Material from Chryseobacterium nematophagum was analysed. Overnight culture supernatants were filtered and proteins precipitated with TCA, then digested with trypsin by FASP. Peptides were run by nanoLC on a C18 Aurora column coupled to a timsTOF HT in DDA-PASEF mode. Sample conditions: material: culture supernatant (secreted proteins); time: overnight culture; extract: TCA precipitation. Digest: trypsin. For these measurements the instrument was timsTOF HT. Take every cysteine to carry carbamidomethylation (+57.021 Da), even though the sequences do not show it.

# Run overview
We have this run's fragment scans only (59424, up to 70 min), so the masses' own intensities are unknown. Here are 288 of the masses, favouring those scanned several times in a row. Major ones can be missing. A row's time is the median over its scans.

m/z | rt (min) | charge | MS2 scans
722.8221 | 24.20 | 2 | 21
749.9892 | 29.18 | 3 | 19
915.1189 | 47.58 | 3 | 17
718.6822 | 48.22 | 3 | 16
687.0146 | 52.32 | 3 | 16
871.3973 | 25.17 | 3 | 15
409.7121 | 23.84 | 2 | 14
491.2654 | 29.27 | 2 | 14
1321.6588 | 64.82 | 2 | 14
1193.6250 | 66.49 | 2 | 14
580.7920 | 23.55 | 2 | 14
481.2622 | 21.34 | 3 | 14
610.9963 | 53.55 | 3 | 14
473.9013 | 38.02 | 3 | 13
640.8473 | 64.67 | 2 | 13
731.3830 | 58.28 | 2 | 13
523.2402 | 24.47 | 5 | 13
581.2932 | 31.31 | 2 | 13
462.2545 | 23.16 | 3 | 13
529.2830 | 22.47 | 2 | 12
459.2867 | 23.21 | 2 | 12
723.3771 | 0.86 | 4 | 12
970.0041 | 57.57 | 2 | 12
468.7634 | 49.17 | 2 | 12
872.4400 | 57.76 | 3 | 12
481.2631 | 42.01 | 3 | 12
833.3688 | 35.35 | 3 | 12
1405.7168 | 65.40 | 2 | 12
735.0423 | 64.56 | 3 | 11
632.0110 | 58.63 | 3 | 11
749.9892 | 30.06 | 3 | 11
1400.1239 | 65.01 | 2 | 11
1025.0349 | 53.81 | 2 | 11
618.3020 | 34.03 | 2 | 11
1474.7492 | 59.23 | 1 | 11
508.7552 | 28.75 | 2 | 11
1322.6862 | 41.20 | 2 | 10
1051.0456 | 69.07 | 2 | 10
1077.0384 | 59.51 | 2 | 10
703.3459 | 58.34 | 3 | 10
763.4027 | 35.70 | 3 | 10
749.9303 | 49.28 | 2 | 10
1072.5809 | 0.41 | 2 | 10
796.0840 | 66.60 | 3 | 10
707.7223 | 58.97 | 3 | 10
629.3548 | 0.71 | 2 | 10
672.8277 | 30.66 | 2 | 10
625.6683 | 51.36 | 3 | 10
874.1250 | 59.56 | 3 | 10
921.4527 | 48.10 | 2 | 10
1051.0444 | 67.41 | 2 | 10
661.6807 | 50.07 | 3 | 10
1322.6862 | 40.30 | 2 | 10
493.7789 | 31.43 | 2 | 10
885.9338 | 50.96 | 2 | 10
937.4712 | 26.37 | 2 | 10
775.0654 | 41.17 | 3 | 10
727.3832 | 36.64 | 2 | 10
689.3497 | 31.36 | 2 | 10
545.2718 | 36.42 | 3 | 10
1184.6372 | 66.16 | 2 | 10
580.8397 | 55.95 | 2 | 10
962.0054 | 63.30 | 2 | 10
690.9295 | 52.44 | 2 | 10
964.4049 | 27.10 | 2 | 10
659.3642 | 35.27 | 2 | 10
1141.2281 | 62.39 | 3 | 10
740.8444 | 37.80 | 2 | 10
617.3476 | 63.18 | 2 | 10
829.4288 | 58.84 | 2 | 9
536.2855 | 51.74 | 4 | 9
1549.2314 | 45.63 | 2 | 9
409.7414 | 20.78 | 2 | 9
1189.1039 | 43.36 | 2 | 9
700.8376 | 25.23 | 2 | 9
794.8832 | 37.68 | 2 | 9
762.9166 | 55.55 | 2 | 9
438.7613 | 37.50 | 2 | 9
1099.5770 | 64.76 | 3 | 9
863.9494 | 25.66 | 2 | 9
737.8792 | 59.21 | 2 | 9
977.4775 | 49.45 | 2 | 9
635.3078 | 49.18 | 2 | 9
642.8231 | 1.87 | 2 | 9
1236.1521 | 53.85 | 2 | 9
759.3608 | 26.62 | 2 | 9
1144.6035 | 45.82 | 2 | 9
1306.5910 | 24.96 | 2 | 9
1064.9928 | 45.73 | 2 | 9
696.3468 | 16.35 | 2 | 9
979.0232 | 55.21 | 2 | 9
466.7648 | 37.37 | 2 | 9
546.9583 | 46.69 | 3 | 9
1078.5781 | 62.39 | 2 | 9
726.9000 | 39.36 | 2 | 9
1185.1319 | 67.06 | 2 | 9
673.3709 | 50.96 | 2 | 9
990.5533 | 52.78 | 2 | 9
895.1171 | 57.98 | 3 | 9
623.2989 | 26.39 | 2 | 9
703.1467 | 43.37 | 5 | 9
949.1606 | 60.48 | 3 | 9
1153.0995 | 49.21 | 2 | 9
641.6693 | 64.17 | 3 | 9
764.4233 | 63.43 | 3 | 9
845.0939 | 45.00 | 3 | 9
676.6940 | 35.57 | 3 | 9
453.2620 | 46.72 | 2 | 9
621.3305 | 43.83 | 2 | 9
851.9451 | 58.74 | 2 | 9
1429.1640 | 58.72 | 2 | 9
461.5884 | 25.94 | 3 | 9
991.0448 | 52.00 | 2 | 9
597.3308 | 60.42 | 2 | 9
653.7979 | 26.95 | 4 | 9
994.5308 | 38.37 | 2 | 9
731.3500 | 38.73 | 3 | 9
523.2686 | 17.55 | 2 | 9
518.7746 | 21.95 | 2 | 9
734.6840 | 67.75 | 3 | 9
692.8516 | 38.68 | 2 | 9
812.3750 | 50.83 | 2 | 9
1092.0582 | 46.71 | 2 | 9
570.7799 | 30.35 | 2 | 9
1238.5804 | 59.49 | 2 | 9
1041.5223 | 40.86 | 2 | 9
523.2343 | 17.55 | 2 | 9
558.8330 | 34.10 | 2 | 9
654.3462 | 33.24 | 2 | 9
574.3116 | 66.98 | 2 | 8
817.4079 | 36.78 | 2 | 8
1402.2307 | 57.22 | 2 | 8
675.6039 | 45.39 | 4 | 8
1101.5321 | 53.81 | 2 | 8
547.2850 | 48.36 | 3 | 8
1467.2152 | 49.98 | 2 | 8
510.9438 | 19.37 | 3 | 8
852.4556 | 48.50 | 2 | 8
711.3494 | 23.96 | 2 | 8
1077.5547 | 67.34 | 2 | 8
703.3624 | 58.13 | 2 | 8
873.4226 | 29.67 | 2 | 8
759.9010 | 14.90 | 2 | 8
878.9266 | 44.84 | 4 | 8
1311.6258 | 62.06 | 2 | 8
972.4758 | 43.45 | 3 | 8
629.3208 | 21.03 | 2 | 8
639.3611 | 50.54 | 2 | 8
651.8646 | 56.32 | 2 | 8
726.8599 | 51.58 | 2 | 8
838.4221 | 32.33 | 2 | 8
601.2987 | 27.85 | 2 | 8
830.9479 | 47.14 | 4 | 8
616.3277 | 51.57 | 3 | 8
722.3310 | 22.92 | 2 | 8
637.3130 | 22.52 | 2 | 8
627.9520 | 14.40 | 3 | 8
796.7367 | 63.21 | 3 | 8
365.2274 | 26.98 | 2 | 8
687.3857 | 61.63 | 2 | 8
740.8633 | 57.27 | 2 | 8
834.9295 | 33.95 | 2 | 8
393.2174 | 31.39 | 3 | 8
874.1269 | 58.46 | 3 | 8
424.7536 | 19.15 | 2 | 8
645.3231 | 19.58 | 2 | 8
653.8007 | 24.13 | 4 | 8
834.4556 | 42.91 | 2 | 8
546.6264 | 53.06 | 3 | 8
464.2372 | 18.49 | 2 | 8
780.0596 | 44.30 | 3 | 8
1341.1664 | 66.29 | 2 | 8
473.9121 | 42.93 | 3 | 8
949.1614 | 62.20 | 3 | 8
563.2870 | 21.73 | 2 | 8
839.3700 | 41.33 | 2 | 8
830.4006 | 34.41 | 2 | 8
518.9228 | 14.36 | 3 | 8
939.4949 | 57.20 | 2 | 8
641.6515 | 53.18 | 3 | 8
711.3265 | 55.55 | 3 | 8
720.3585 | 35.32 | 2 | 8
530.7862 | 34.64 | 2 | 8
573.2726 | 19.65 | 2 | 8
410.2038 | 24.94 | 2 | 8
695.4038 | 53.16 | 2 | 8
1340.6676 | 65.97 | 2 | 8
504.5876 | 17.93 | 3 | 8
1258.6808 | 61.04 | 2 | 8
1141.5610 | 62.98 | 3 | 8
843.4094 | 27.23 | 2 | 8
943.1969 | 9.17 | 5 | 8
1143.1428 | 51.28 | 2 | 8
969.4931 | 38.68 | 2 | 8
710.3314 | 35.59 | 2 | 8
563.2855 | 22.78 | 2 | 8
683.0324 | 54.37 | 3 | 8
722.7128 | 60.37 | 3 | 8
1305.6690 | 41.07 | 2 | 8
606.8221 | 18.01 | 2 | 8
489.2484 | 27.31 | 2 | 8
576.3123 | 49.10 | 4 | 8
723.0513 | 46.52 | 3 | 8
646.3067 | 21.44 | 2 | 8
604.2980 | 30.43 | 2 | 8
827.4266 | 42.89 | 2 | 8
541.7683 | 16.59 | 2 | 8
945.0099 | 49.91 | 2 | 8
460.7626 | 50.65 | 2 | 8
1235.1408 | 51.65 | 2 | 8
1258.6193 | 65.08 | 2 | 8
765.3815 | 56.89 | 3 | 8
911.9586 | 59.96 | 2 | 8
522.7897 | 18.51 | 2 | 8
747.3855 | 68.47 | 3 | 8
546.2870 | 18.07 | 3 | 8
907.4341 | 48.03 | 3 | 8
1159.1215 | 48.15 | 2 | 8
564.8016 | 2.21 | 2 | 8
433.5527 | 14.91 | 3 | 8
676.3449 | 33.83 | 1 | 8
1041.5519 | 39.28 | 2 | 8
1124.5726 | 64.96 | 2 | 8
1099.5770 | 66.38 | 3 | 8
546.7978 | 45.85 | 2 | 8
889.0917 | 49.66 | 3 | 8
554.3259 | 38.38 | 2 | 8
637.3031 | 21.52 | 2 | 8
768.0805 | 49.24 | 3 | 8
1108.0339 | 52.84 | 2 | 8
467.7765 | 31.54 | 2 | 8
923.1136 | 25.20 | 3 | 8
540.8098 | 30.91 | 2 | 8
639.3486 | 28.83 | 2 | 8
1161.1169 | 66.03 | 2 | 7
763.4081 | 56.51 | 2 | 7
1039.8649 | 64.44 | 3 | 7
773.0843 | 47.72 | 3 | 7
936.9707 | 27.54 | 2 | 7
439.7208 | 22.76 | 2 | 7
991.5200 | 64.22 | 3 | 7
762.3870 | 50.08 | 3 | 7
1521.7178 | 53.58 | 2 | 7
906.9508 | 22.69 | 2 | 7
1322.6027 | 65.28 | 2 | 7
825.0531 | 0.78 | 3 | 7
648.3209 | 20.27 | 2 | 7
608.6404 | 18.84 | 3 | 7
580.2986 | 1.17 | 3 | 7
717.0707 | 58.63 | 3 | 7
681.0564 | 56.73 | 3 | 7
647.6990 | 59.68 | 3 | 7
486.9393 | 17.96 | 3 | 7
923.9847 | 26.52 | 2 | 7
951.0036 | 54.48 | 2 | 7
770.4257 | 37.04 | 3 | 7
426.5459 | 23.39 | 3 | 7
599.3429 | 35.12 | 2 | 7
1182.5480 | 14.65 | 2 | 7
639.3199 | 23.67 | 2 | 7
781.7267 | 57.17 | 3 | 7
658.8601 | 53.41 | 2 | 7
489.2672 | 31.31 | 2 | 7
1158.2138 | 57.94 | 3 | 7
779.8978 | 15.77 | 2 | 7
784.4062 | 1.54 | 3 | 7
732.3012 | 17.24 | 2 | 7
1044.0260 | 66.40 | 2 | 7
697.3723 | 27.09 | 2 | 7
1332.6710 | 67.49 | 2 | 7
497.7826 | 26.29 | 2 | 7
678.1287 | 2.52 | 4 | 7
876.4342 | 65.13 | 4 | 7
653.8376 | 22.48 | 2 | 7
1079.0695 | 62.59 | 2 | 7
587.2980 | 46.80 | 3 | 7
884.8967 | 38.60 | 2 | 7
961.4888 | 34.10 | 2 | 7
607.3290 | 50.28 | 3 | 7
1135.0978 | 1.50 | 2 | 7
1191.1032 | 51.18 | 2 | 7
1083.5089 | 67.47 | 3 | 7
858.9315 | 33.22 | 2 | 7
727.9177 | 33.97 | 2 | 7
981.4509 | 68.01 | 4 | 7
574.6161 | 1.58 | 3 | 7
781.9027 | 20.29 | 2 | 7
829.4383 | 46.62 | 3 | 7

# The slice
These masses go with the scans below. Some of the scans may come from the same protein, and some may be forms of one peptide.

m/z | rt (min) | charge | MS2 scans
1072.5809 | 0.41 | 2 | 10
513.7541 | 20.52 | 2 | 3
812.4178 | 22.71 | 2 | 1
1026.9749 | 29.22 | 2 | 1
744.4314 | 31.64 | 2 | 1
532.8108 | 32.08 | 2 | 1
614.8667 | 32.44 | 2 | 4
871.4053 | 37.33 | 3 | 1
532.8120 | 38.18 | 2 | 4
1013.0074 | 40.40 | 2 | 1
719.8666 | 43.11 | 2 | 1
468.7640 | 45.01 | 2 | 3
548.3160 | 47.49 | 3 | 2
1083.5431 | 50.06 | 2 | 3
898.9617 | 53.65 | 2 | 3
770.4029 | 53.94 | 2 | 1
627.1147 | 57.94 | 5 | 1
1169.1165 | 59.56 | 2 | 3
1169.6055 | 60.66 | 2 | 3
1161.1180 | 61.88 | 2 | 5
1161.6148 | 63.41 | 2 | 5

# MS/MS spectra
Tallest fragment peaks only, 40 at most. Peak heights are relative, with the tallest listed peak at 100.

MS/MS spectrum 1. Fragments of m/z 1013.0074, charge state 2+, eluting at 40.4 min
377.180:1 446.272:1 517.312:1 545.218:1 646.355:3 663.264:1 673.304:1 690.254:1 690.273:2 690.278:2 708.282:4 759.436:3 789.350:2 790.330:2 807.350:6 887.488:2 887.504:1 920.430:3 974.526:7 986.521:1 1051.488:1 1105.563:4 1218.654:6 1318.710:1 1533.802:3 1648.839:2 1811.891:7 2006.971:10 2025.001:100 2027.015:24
Putative IDs:
- NVYDSEVLMSQLEANGKK, 99%
Protein: Ribosomal protein uS12 methylthiotransferase RimO (rimO, A0A3M7L9S9)
Peak identities:
  446.272 y4
  517.312 y5
  646.355 y6
  759.436 y7
  887.488 y8
  974.526 y9
  1105.563 y10
  1218.654 y11
  1533.802 y14
  1648.839 y15
  1811.891 y16
  377.180 b3
  708.282 b6
  807.350 b7
  920.430 b8
  1051.488 b9
  690.273 b6-H2O
  789.350 b7-H2O
  790.330 b7-NH3
  2025.001 parent

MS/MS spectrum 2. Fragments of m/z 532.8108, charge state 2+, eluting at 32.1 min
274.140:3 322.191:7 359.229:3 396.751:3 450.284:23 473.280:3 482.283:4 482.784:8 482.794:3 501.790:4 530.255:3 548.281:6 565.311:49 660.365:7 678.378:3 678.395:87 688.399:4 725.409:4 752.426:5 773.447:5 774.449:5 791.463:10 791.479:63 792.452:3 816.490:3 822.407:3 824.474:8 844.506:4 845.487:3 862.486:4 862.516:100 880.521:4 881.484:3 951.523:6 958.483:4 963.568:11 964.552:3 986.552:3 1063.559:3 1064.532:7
Putative IDs:
- TTALLDKFR, 99%
Protein: Ribosomal protein uS12 methylthiotransferase RimO (rimO, A0A3M7L9S9)
Peak identities:
  322.191 y2
  450.284 y3
  565.311 y4
  678.395 y5
  791.479 y6
  862.516 y7
  963.568 y8
  482.283 y8 2+
  274.140 b3
  548.281 y4-NH3
  774.449 y6-NH3
  844.506 y7-H2O
  845.487 y7-NH3
  473.280 y8-H2O 2+

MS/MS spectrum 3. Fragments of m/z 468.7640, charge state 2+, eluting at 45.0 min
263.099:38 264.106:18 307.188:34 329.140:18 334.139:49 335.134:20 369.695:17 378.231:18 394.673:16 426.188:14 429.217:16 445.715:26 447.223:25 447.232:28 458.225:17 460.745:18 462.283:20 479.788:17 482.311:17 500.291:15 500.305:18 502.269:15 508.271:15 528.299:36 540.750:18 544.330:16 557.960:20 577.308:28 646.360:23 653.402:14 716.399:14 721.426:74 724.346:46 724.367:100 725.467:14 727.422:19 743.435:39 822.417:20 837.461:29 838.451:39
Putative IDs:
- VIFDALMK, 98%
Protein: DUF4835 family protein (D1632_01270, A0A3M7LD17)
Peak identities:
  462.283 y4
  577.308 y5
  724.367 y6
  837.461 y7

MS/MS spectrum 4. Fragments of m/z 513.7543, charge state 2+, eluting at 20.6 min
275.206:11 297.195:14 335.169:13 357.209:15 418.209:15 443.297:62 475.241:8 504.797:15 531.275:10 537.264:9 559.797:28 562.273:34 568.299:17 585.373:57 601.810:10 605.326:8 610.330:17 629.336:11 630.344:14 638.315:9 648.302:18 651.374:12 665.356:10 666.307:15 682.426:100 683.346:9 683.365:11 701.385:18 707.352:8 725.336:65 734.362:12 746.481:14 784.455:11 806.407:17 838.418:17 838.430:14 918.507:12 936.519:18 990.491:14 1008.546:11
Putative IDs:
- STIYSYHR, 99%
Protein: DUF4835 family protein (D1632_01270, A0A3M7LD17)
Peak identities:
  475.241 y3
  562.273 y4
  725.336 y5
  838.418 y6

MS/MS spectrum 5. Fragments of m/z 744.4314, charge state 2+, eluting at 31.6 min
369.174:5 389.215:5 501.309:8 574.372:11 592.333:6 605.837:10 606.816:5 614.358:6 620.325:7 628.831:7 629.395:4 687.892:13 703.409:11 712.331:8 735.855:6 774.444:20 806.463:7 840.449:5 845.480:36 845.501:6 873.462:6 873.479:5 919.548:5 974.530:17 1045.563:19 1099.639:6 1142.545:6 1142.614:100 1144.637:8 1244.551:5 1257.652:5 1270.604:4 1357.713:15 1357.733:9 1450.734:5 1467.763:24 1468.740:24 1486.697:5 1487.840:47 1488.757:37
Putative IDs:
- IFQLLDEKPEKK, 90%
Protein: Ferritin-like domain-containing protein (D1632_07570, A0A3M7LDP8)
Peak identities:
  501.309 y4
  629.395 y5
  873.462 y7
  1099.639 y9
  614.358 y10 2+
  687.892 y11 2+
  389.215 b3
  605.837 y10-NH3 2+
  1357.733 y11-NH3

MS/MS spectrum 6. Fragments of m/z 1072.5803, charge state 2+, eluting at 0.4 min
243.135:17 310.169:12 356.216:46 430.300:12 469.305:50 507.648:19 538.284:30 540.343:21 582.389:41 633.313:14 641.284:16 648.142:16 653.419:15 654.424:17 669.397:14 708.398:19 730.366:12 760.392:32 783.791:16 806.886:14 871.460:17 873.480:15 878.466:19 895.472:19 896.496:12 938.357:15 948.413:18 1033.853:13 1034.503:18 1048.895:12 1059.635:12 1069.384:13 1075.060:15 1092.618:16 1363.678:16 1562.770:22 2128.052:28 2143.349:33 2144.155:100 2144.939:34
Putative IDs:
- ELILIAQDLTYYGLDLYK, 98%
Protein: Ribosomal protein uS12 methylthiotransferase RimO (rimO, A0A3M7L9S9)
Peak identities:
  538.284 y4
  708.398 y6
  871.460 y7
  1034.503 y8
  1363.678 y11
  1562.770 y13
  243.135 b2
  356.216 b3
  469.305 b4
  582.389 b5
  653.419 b6
  896.496 b8
  1092.618 b10-H2O
  2144.155 parent

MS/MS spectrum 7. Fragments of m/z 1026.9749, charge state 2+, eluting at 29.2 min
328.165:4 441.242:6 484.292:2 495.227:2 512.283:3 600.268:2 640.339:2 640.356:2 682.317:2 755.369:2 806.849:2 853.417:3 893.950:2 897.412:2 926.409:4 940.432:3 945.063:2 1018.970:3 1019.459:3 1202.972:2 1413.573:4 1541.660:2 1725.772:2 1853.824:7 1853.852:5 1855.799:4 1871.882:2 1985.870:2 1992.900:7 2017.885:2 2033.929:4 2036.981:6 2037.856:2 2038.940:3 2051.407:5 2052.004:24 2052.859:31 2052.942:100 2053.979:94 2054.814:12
Putative IDs:
- AQQIAQN(deam)GESQNTYEGWK, 90%
Protein: DUF4835 family protein (D1632_01270, A0A3M7LD17)
Peak identities:
  682.317 y5
  897.412 y7
  1413.573 y12
  1541.660 y13
  806.849 y14 2+
  1725.772 y15
  1853.824 y16
  328.165 b3
  441.242 b4
  512.283 b5
  640.339 b6
  755.369 b7

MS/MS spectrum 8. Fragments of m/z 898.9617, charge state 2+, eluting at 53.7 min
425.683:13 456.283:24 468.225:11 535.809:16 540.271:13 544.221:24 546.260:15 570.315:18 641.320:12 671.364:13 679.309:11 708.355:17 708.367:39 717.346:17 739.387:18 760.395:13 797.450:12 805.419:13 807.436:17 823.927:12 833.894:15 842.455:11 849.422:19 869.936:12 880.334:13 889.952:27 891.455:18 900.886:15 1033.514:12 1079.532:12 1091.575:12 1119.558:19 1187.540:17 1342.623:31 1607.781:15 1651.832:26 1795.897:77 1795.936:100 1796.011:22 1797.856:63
Putative IDs:
- IIDLDTGDFVQIEYR, 90%
Protein: Uncharacterized protein (D1632_15560, A0A3M7L878)
Peak identities:
  708.367 y5
  807.436 y6
  1342.623 y11
  570.315 b5
  671.364 b6
  833.894 y14-NH3 2+
  889.952 parent-H2O 2+

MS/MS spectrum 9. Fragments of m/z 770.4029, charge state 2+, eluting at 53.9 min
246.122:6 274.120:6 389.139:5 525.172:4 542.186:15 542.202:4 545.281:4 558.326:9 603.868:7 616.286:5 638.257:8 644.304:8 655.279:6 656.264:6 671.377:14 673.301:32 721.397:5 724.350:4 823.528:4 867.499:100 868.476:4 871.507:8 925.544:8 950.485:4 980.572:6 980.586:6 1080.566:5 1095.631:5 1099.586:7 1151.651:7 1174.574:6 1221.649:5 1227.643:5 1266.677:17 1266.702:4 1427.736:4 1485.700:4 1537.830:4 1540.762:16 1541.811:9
Putative IDs:
- SWDGNIPVTLFYK, 90%
Protein: TlpA family protein disulfide reductase (D1632_02505, A0A3M7LFJ3)
Peak identities:
  671.377 y5
  867.499 y7
  980.586 y8
  1151.651 y10
  1266.677 y11
  274.120 b2
  673.301 b6
  542.202 b5-H2O
  655.279 b6-H2O
  656.264 b6-NH3
  246.122 a2
  721.397 int PVTLFY

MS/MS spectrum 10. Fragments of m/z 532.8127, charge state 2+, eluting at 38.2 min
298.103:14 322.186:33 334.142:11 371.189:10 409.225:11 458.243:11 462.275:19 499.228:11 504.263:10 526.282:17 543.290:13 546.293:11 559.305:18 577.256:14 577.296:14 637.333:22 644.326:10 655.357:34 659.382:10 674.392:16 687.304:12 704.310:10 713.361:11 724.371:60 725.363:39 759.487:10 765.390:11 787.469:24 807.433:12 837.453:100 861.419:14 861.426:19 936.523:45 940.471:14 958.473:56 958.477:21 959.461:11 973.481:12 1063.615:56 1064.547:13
Relative to scan 3, this peptide measures about 128.10 Da heavier. The peaks in common include that scan's y4, y5, y6 and y7.
Putative IDs:
- KVIFDALMK, 99%
Protein: DUF4835 family protein (D1632_01270, A0A3M7LD17)
Peak identities:
  462.275 y4
  577.296 y5
  724.371 y6
  837.453 y7
  936.523 y8
  674.392 b6
  787.469 b7
  334.142 int FDA

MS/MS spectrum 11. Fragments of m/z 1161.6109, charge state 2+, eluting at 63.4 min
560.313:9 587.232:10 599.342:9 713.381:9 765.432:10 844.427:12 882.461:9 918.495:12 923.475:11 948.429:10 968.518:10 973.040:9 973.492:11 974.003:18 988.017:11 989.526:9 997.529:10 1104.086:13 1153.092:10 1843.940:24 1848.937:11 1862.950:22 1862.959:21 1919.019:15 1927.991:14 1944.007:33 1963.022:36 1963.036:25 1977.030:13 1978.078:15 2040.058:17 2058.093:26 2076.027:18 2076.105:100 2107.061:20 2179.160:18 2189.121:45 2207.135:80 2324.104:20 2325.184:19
Putative IDs:
- VTIADVNQSN(deam)GVIHVVDTVLMP, 45%
- VTIADVNQ(deam)SNGVIHVVDTVLMP, 15%
- other, 40%
Localization is not certain.
Protein: Fasciclin domain-containing protein (D1632_11320, A0A3M7LCB4), if the peptide is right
Peak identities, assuming the first:
  560.313 y5
  599.342 b6
  713.381 b7
  1963.022 b19
  2076.105 b20
  2207.135 b21
  1104.086 b21 2+
  923.475 b18-H2O 2+
  973.492 b19-NH3 2+
  2058.093 b20-H2O
  2189.121 b21-H2O
  2179.160 a21
  1153.092 parent-NH3 2+

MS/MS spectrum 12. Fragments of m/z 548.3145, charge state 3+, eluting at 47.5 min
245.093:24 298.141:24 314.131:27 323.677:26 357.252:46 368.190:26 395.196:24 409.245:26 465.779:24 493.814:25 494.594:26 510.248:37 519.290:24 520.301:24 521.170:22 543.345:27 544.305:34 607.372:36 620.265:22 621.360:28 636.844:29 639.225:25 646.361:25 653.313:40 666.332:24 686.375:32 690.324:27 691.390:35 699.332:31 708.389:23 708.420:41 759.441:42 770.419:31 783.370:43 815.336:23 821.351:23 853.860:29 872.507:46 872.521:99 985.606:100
Putative IDs:
- NITTEVLLLDDIKR, 90%
Protein: TlpA family protein disulfide reductase (D1632_02505, A0A3M7LFJ3)
Peak identities:
  646.361 y5
  323.677 y5 2+
  759.441 y6
  872.521 y7
  985.606 y8
  607.372 y10 2+
  708.420 y12 2+

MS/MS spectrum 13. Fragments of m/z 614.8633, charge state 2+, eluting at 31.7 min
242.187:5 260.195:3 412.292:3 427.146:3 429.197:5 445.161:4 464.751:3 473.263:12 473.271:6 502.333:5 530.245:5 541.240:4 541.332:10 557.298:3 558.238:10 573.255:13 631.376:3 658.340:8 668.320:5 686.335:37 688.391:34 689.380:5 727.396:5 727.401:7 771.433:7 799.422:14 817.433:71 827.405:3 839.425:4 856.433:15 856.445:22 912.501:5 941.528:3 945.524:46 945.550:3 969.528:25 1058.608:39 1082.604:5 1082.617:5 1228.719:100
Putative IDs:
- GIIKEGEEIIK, 99%
Protein: Ferritin-like domain-containing protein (D1632_07570, A0A3M7LDP8)
Peak identities:
  260.195 y2
  502.333 y4
  631.376 y5
  688.391 y6
  817.433 y7
  945.524 y8
  473.263 y8 2+
  1058.608 y9
  412.292 b4
  541.332 b5
  727.396 b7
  856.445 b8
  969.528 b9
  1082.604 b10
  242.187 y2-H2O
  799.422 y7-H2O
  464.751 y8-NH3 2+
  839.425 b8-NH3
  941.528 a9
  1228.719 parent
  429.197 int GEEI

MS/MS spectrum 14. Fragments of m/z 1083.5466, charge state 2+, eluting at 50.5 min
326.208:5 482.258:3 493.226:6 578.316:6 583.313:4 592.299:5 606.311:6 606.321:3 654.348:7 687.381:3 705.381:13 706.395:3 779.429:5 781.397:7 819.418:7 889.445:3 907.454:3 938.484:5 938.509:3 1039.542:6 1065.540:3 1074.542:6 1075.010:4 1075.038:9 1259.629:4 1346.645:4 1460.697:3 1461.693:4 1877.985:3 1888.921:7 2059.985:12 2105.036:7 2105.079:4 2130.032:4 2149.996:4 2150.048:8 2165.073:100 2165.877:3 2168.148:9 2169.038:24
Putative IDs: no peptide assigned
Several fragments fit a peptide of similar m/z: IYTDLVNSGYTGVQATYTAK [z=2] - y4 482.258, b4 493.226, b5 606.311, y6 654.348, b6 705.381, y10 1039.542, y12 1259.629, y14 1460.697, y18 1888.921

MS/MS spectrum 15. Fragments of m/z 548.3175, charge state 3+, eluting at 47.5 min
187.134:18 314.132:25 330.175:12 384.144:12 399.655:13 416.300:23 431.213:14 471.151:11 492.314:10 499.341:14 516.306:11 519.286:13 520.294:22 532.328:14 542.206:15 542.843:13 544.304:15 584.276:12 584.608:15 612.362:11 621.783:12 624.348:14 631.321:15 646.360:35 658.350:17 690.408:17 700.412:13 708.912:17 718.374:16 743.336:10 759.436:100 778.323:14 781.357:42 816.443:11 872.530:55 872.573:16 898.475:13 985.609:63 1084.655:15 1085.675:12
Same precursor as scan 12 and at about the same time. Shared peaks include that scan's y5, y6, y7 and y8.
Putative IDs:
- NITTEVLLLDDIKR, 90%
Protein: TlpA family protein disulfide reductase (D1632_02505, A0A3M7LFJ3)
Peak identities:
  416.300 y3
  646.360 y5
  759.436 y6
  872.530 y7
  985.609 y8
  1084.655 y9
  542.843 y9 2+
  658.350 b6
  431.213 int TTEV

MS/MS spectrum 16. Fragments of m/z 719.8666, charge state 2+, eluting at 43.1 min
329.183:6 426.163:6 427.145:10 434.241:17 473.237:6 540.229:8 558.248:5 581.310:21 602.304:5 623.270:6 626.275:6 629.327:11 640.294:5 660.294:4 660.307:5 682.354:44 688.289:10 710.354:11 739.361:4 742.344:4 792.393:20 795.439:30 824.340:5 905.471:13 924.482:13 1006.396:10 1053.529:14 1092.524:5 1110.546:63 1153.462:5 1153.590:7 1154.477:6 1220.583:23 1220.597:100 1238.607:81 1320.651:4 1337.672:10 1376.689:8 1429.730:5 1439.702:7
Putative IDs:
- TVQGEELTFWTK, 99%
Protein: Fasciclin domain-containing protein (D1632_11320, A0A3M7LCB4)
Peak identities:
  434.241 y3
  581.310 y4
  682.354 y5
  795.439 y6
  924.482 y7
  1053.529 y8
  1110.546 y9
  1238.607 y10
  1337.672 y11
  329.183 b3
  1092.524 y9-H2O
  1220.597 y10-H2O
  1320.651 y11-NH3
  626.275 b6-H2O
  739.361 b7-H2O

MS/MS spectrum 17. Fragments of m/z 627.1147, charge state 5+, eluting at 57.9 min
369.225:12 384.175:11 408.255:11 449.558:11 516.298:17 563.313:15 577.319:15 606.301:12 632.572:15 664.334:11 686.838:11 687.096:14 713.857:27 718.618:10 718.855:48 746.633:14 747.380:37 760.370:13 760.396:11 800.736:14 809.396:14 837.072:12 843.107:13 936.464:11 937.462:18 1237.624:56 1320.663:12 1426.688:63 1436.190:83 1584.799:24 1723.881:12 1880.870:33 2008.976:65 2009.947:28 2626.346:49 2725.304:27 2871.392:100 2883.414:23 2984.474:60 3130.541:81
Putative IDs: none found

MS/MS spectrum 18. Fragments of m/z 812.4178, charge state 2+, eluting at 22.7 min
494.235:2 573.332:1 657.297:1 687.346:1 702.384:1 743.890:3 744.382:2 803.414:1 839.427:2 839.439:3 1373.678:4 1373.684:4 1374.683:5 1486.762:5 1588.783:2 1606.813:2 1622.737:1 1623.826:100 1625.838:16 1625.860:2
Putative IDs:
- HLGADYKHELVGER, 99%
Protein: Ribosomal protein uS12 methylthiotransferase RimO (rimO, A0A3M7L9S9)
Peak identities:
  573.332 y5
  702.384 y6
  839.439 y7
  1373.678 y12
  687.346 y12 2+
  1486.762 y13
  743.890 y13 2+
  494.235 b5
  657.297 b6
  803.414 parent-H2O 2+
  1623.826 parent
  1374.683 y12 M+1

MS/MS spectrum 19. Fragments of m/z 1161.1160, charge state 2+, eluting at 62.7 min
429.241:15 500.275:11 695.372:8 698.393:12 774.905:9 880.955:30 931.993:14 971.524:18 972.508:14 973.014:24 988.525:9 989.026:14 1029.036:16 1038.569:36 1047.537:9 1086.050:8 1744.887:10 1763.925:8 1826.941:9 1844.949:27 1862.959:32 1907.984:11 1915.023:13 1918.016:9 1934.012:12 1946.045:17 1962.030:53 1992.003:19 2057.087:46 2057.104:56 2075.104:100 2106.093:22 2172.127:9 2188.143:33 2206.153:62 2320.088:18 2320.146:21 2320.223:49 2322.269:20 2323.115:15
Putative IDs:
- VTIADVNQSNGVIHVVDTVLMP, 60%
- other, 40%
Protein: Fasciclin domain-containing protein (D1632_11320, A0A3M7LCB4), if the peptide is right
Peak identities:
  500.275 b5
  1862.959 b18
  931.993 b18 2+
  1962.030 b19
  2075.104 b20
  2206.153 b21
  695.372 b7-H2O
  1744.887 b17-NH3
  1844.949 b18-H2O
  972.508 b19-H2O 2+
  973.014 b19-NH3 2+
  2057.104 b20-H2O
  2188.143 b21-H2O

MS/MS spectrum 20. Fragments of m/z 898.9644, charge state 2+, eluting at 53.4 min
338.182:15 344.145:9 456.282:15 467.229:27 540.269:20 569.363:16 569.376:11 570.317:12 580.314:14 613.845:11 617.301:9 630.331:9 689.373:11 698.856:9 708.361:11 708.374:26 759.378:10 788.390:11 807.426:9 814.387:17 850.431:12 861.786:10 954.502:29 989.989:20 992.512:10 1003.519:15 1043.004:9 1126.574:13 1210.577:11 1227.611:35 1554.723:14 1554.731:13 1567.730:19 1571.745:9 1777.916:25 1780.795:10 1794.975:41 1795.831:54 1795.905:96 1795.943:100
Putative IDs:
- IIDLDTGDFVQIEYR, 99%
Protein: Uncharacterized protein (D1632_15560, A0A3M7L878)
Peak identities:
  338.182 y2
  467.229 y3
  580.314 y4
  708.374 y5
  954.502 y7
  1126.574 y9
  1227.611 y10
  570.317 b5
  1210.577 y10-NH3

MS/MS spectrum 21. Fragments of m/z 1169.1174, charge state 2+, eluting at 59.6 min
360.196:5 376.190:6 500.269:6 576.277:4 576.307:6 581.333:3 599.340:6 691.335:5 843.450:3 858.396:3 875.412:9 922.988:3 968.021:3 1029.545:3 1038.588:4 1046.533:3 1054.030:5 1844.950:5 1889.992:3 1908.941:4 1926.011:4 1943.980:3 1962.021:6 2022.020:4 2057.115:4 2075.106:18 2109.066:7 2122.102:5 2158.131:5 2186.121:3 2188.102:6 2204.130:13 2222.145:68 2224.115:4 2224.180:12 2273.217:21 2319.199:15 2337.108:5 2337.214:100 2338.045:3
Putative IDs:
- VTIADVNQSNGVIHVVDTVLM(ox)P, 90%
Protein: Fasciclin domain-containing protein (D1632_11320, A0A3M7LCB4)
Peak identities:
  376.190 y3
  576.307 y5
  691.335 y6
  500.269 b5
  599.340 b6
  1962.021 b19
  2075.106 b20
  2222.145 b21
  581.333 b6-H2O
  1844.950 b18-H2O
  922.988 b18-H2O 2+
  2057.115 b20-H2O
  1029.545 b20-NH3 2+
  2204.130 b21-H2O
  2337.214 parent
  360.196 int VLM(ox)

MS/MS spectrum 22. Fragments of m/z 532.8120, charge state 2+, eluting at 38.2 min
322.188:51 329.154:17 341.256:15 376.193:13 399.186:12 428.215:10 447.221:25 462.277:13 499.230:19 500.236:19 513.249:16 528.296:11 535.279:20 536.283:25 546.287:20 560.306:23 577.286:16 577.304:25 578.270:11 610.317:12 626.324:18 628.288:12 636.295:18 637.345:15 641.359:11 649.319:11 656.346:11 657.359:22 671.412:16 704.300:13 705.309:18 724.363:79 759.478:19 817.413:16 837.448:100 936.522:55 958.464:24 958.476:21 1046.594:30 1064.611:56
The same precursor as scan 10 and at about the same time. Recurring here: scan 10's y4, y5, y6, y7 and y8.
Putative IDs:
- KVIFDALMK, 99%
Protein: DUF4835 family protein (D1632_01270, A0A3M7LD17)
Peak identities:
  462.277 y4
  577.304 y5
  724.363 y6
  837.448 y7
  936.522 y8
  341.256 b3
  657.359 b6-NH3
  1064.611 parent
  447.221 int IFDA

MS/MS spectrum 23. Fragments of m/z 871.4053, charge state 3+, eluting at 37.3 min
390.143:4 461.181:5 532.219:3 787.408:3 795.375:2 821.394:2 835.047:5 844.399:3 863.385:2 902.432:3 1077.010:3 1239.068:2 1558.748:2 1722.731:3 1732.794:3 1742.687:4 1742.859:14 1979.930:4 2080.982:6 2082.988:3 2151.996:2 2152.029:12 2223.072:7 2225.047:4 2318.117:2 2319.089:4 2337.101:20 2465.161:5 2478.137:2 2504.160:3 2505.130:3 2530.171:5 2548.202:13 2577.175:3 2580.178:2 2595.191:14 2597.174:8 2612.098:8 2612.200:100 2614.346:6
Putative IDs:
- M(ox)QNAATTEELKEAFEDHQFQTK, 90%
Protein: Ferritin-like domain-containing protein (D1632_07570, A0A3M7LDP8)
Peak identities:
  1979.930 y16
  2080.982 y17
  2152.029 y18
  2223.072 y19
  2337.101 y20
  2465.161 y21
  390.143 b3
  461.181 b4
  532.219 b5
  2319.089 y20-H2O
  2612.200 parent

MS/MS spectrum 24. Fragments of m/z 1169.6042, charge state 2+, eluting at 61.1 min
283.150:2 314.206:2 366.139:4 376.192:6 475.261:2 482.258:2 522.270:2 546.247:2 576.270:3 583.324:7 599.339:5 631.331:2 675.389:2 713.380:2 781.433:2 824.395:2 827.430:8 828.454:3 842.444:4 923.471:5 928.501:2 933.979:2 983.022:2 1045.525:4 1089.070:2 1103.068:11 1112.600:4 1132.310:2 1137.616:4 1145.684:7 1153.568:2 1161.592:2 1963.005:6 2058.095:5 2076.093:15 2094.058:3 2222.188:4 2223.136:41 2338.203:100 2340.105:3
Compared with scan 21, this peptide measures about 0.97 Da heavier. The peaks in common include scan 21's b6 and y3. Moved by the same mass: that scan's b19 to 1963.005, b20 to 2076.093, b21 to 2223.136.
Putative IDs:
- VTIADVNQSN(deam)GVIHVVDTVLM(ox)P, 65%
- VTIADVNQ(deam)SNGVIHVVDTVLM(ox)P, 20%
- other, 15%
Localization is not certain.
Protein: Fasciclin domain-containing protein (D1632_11320, A0A3M7LCB4)
Peak identities, assuming the first:
  376.192 y3
  475.261 y4
  314.206 b3
  599.339 b6
  713.380 b7
  1963.005 b19
  2076.093 b20
  2223.136 b21
  482.258 b5-H2O
  923.471 b18-H2O 2+
  2058.095 b20-H2O
  1103.068 b21-H2O 2+
  2338.203 parent

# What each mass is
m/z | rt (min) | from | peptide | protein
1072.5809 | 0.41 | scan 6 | ELILIAQDLTYYGLDLYK | rimO
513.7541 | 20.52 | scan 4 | STIYSYHR | DUF4835 family protein (A0A3M7LD17)
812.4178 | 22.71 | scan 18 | HLGADYKHELVGER | rimO
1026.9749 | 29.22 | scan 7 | AQQIAQN(deam)GESQNTYEGWK | DUF4835 family protein (A0A3M7LD17)
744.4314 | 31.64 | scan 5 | IFQLLDEKPEKK | Ferritin-like domain-containing protein (A0A3M7LDP8)
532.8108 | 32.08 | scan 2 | TTALLDKFR | rimO
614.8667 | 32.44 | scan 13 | GIIKEGEEIIK | Ferritin-like domain-containing protein (A0A3M7LDP8)
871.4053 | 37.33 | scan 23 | M(ox)QNAATTEELKEAFEDHQFQTK | Ferritin-like domain-containing protein (A0A3M7LDP8)
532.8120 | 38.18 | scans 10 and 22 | KVIFDALMK | DUF4835 family protein (A0A3M7LD17)
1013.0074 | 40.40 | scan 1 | NVYDSEVLMSQLEANGKK | rimO
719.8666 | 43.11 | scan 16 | TVQGEELTFWTK | Fasciclin domain-containing protein (A0A3M7LCB4)
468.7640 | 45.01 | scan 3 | VIFDALMK | DUF4835 family protein (A0A3M7LD17)
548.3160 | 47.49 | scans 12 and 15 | NITTEVLLLDDIKR | TlpA family protein disulfide reductase (A0A3M7LFJ3)
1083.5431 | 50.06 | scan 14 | unknown | -
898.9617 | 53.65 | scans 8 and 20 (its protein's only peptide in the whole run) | IIDLDTGDFVQIEYR | Uncharacterized protein (A0A3M7L878) (rests on one peptide)
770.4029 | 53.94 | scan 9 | SWDGNIPVTLFYK | TlpA family protein disulfide reductase (A0A3M7LFJ3)
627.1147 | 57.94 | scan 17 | unknown | -
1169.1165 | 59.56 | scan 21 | VTIADVNQSNGVIHVVDTVLM(ox)P | Fasciclin domain-containing protein (A0A3M7LCB4)
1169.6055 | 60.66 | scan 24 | VTIADVNQSN(deam)GVIHVVDTVLM(ox)P (site uncertain) | Fasciclin domain-containing protein (A0A3M7LCB4)
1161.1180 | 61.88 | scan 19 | VTIADVNQSNGVIHVVDTVLMP (uncertain) | Fasciclin domain-containing protein (A0A3M7LCB4), if the peptide is right
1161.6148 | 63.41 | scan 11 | VTIADVNQSN(deam)GVIHVVDTVLMP (only a guess) | Fasciclin domain-containing protein (A0A3M7LCB4), if the peptide is right

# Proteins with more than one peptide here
- Scans 1, 2, 6 and 18: 4 peptides of Ribosomal protein uS12 methylthiotransferase RimO (rimO, A0A3M7L9S9). These scans cover residues 21-38, 118-131, 186-203 and 275-283 of its 433 residues.
- Scans 3, 4, 7, 10 and 22: 4 peptides of DUF4835 family protein (D1632_01270, A0A3M7LD17). These scans cover residues 166-183, 208-215 and 231-239 of its 300 residues.
- Scans 5, 13 and 23: 3 peptides of Ferritin-like domain-containing protein (D1632_07570, A0A3M7LDP8). These scans cover residues 43-64, 73-84 and 91-101 of its 178 residues.
- Scans 9, 12 and 15: 2 peptides of TlpA family protein disulfide reductase (D1632_02505, A0A3M7LFJ3). These scans cover residues 100-113 and 124-136 of its 161 residues.
- Scans 16, 21 and 24: 2 peptides of Fasciclin domain-containing protein (D1632_11320, A0A3M7LCB4). These scans cover residues 141-152 and 168-189 of its 189 residues. Scans 11 and 19 may belong here too.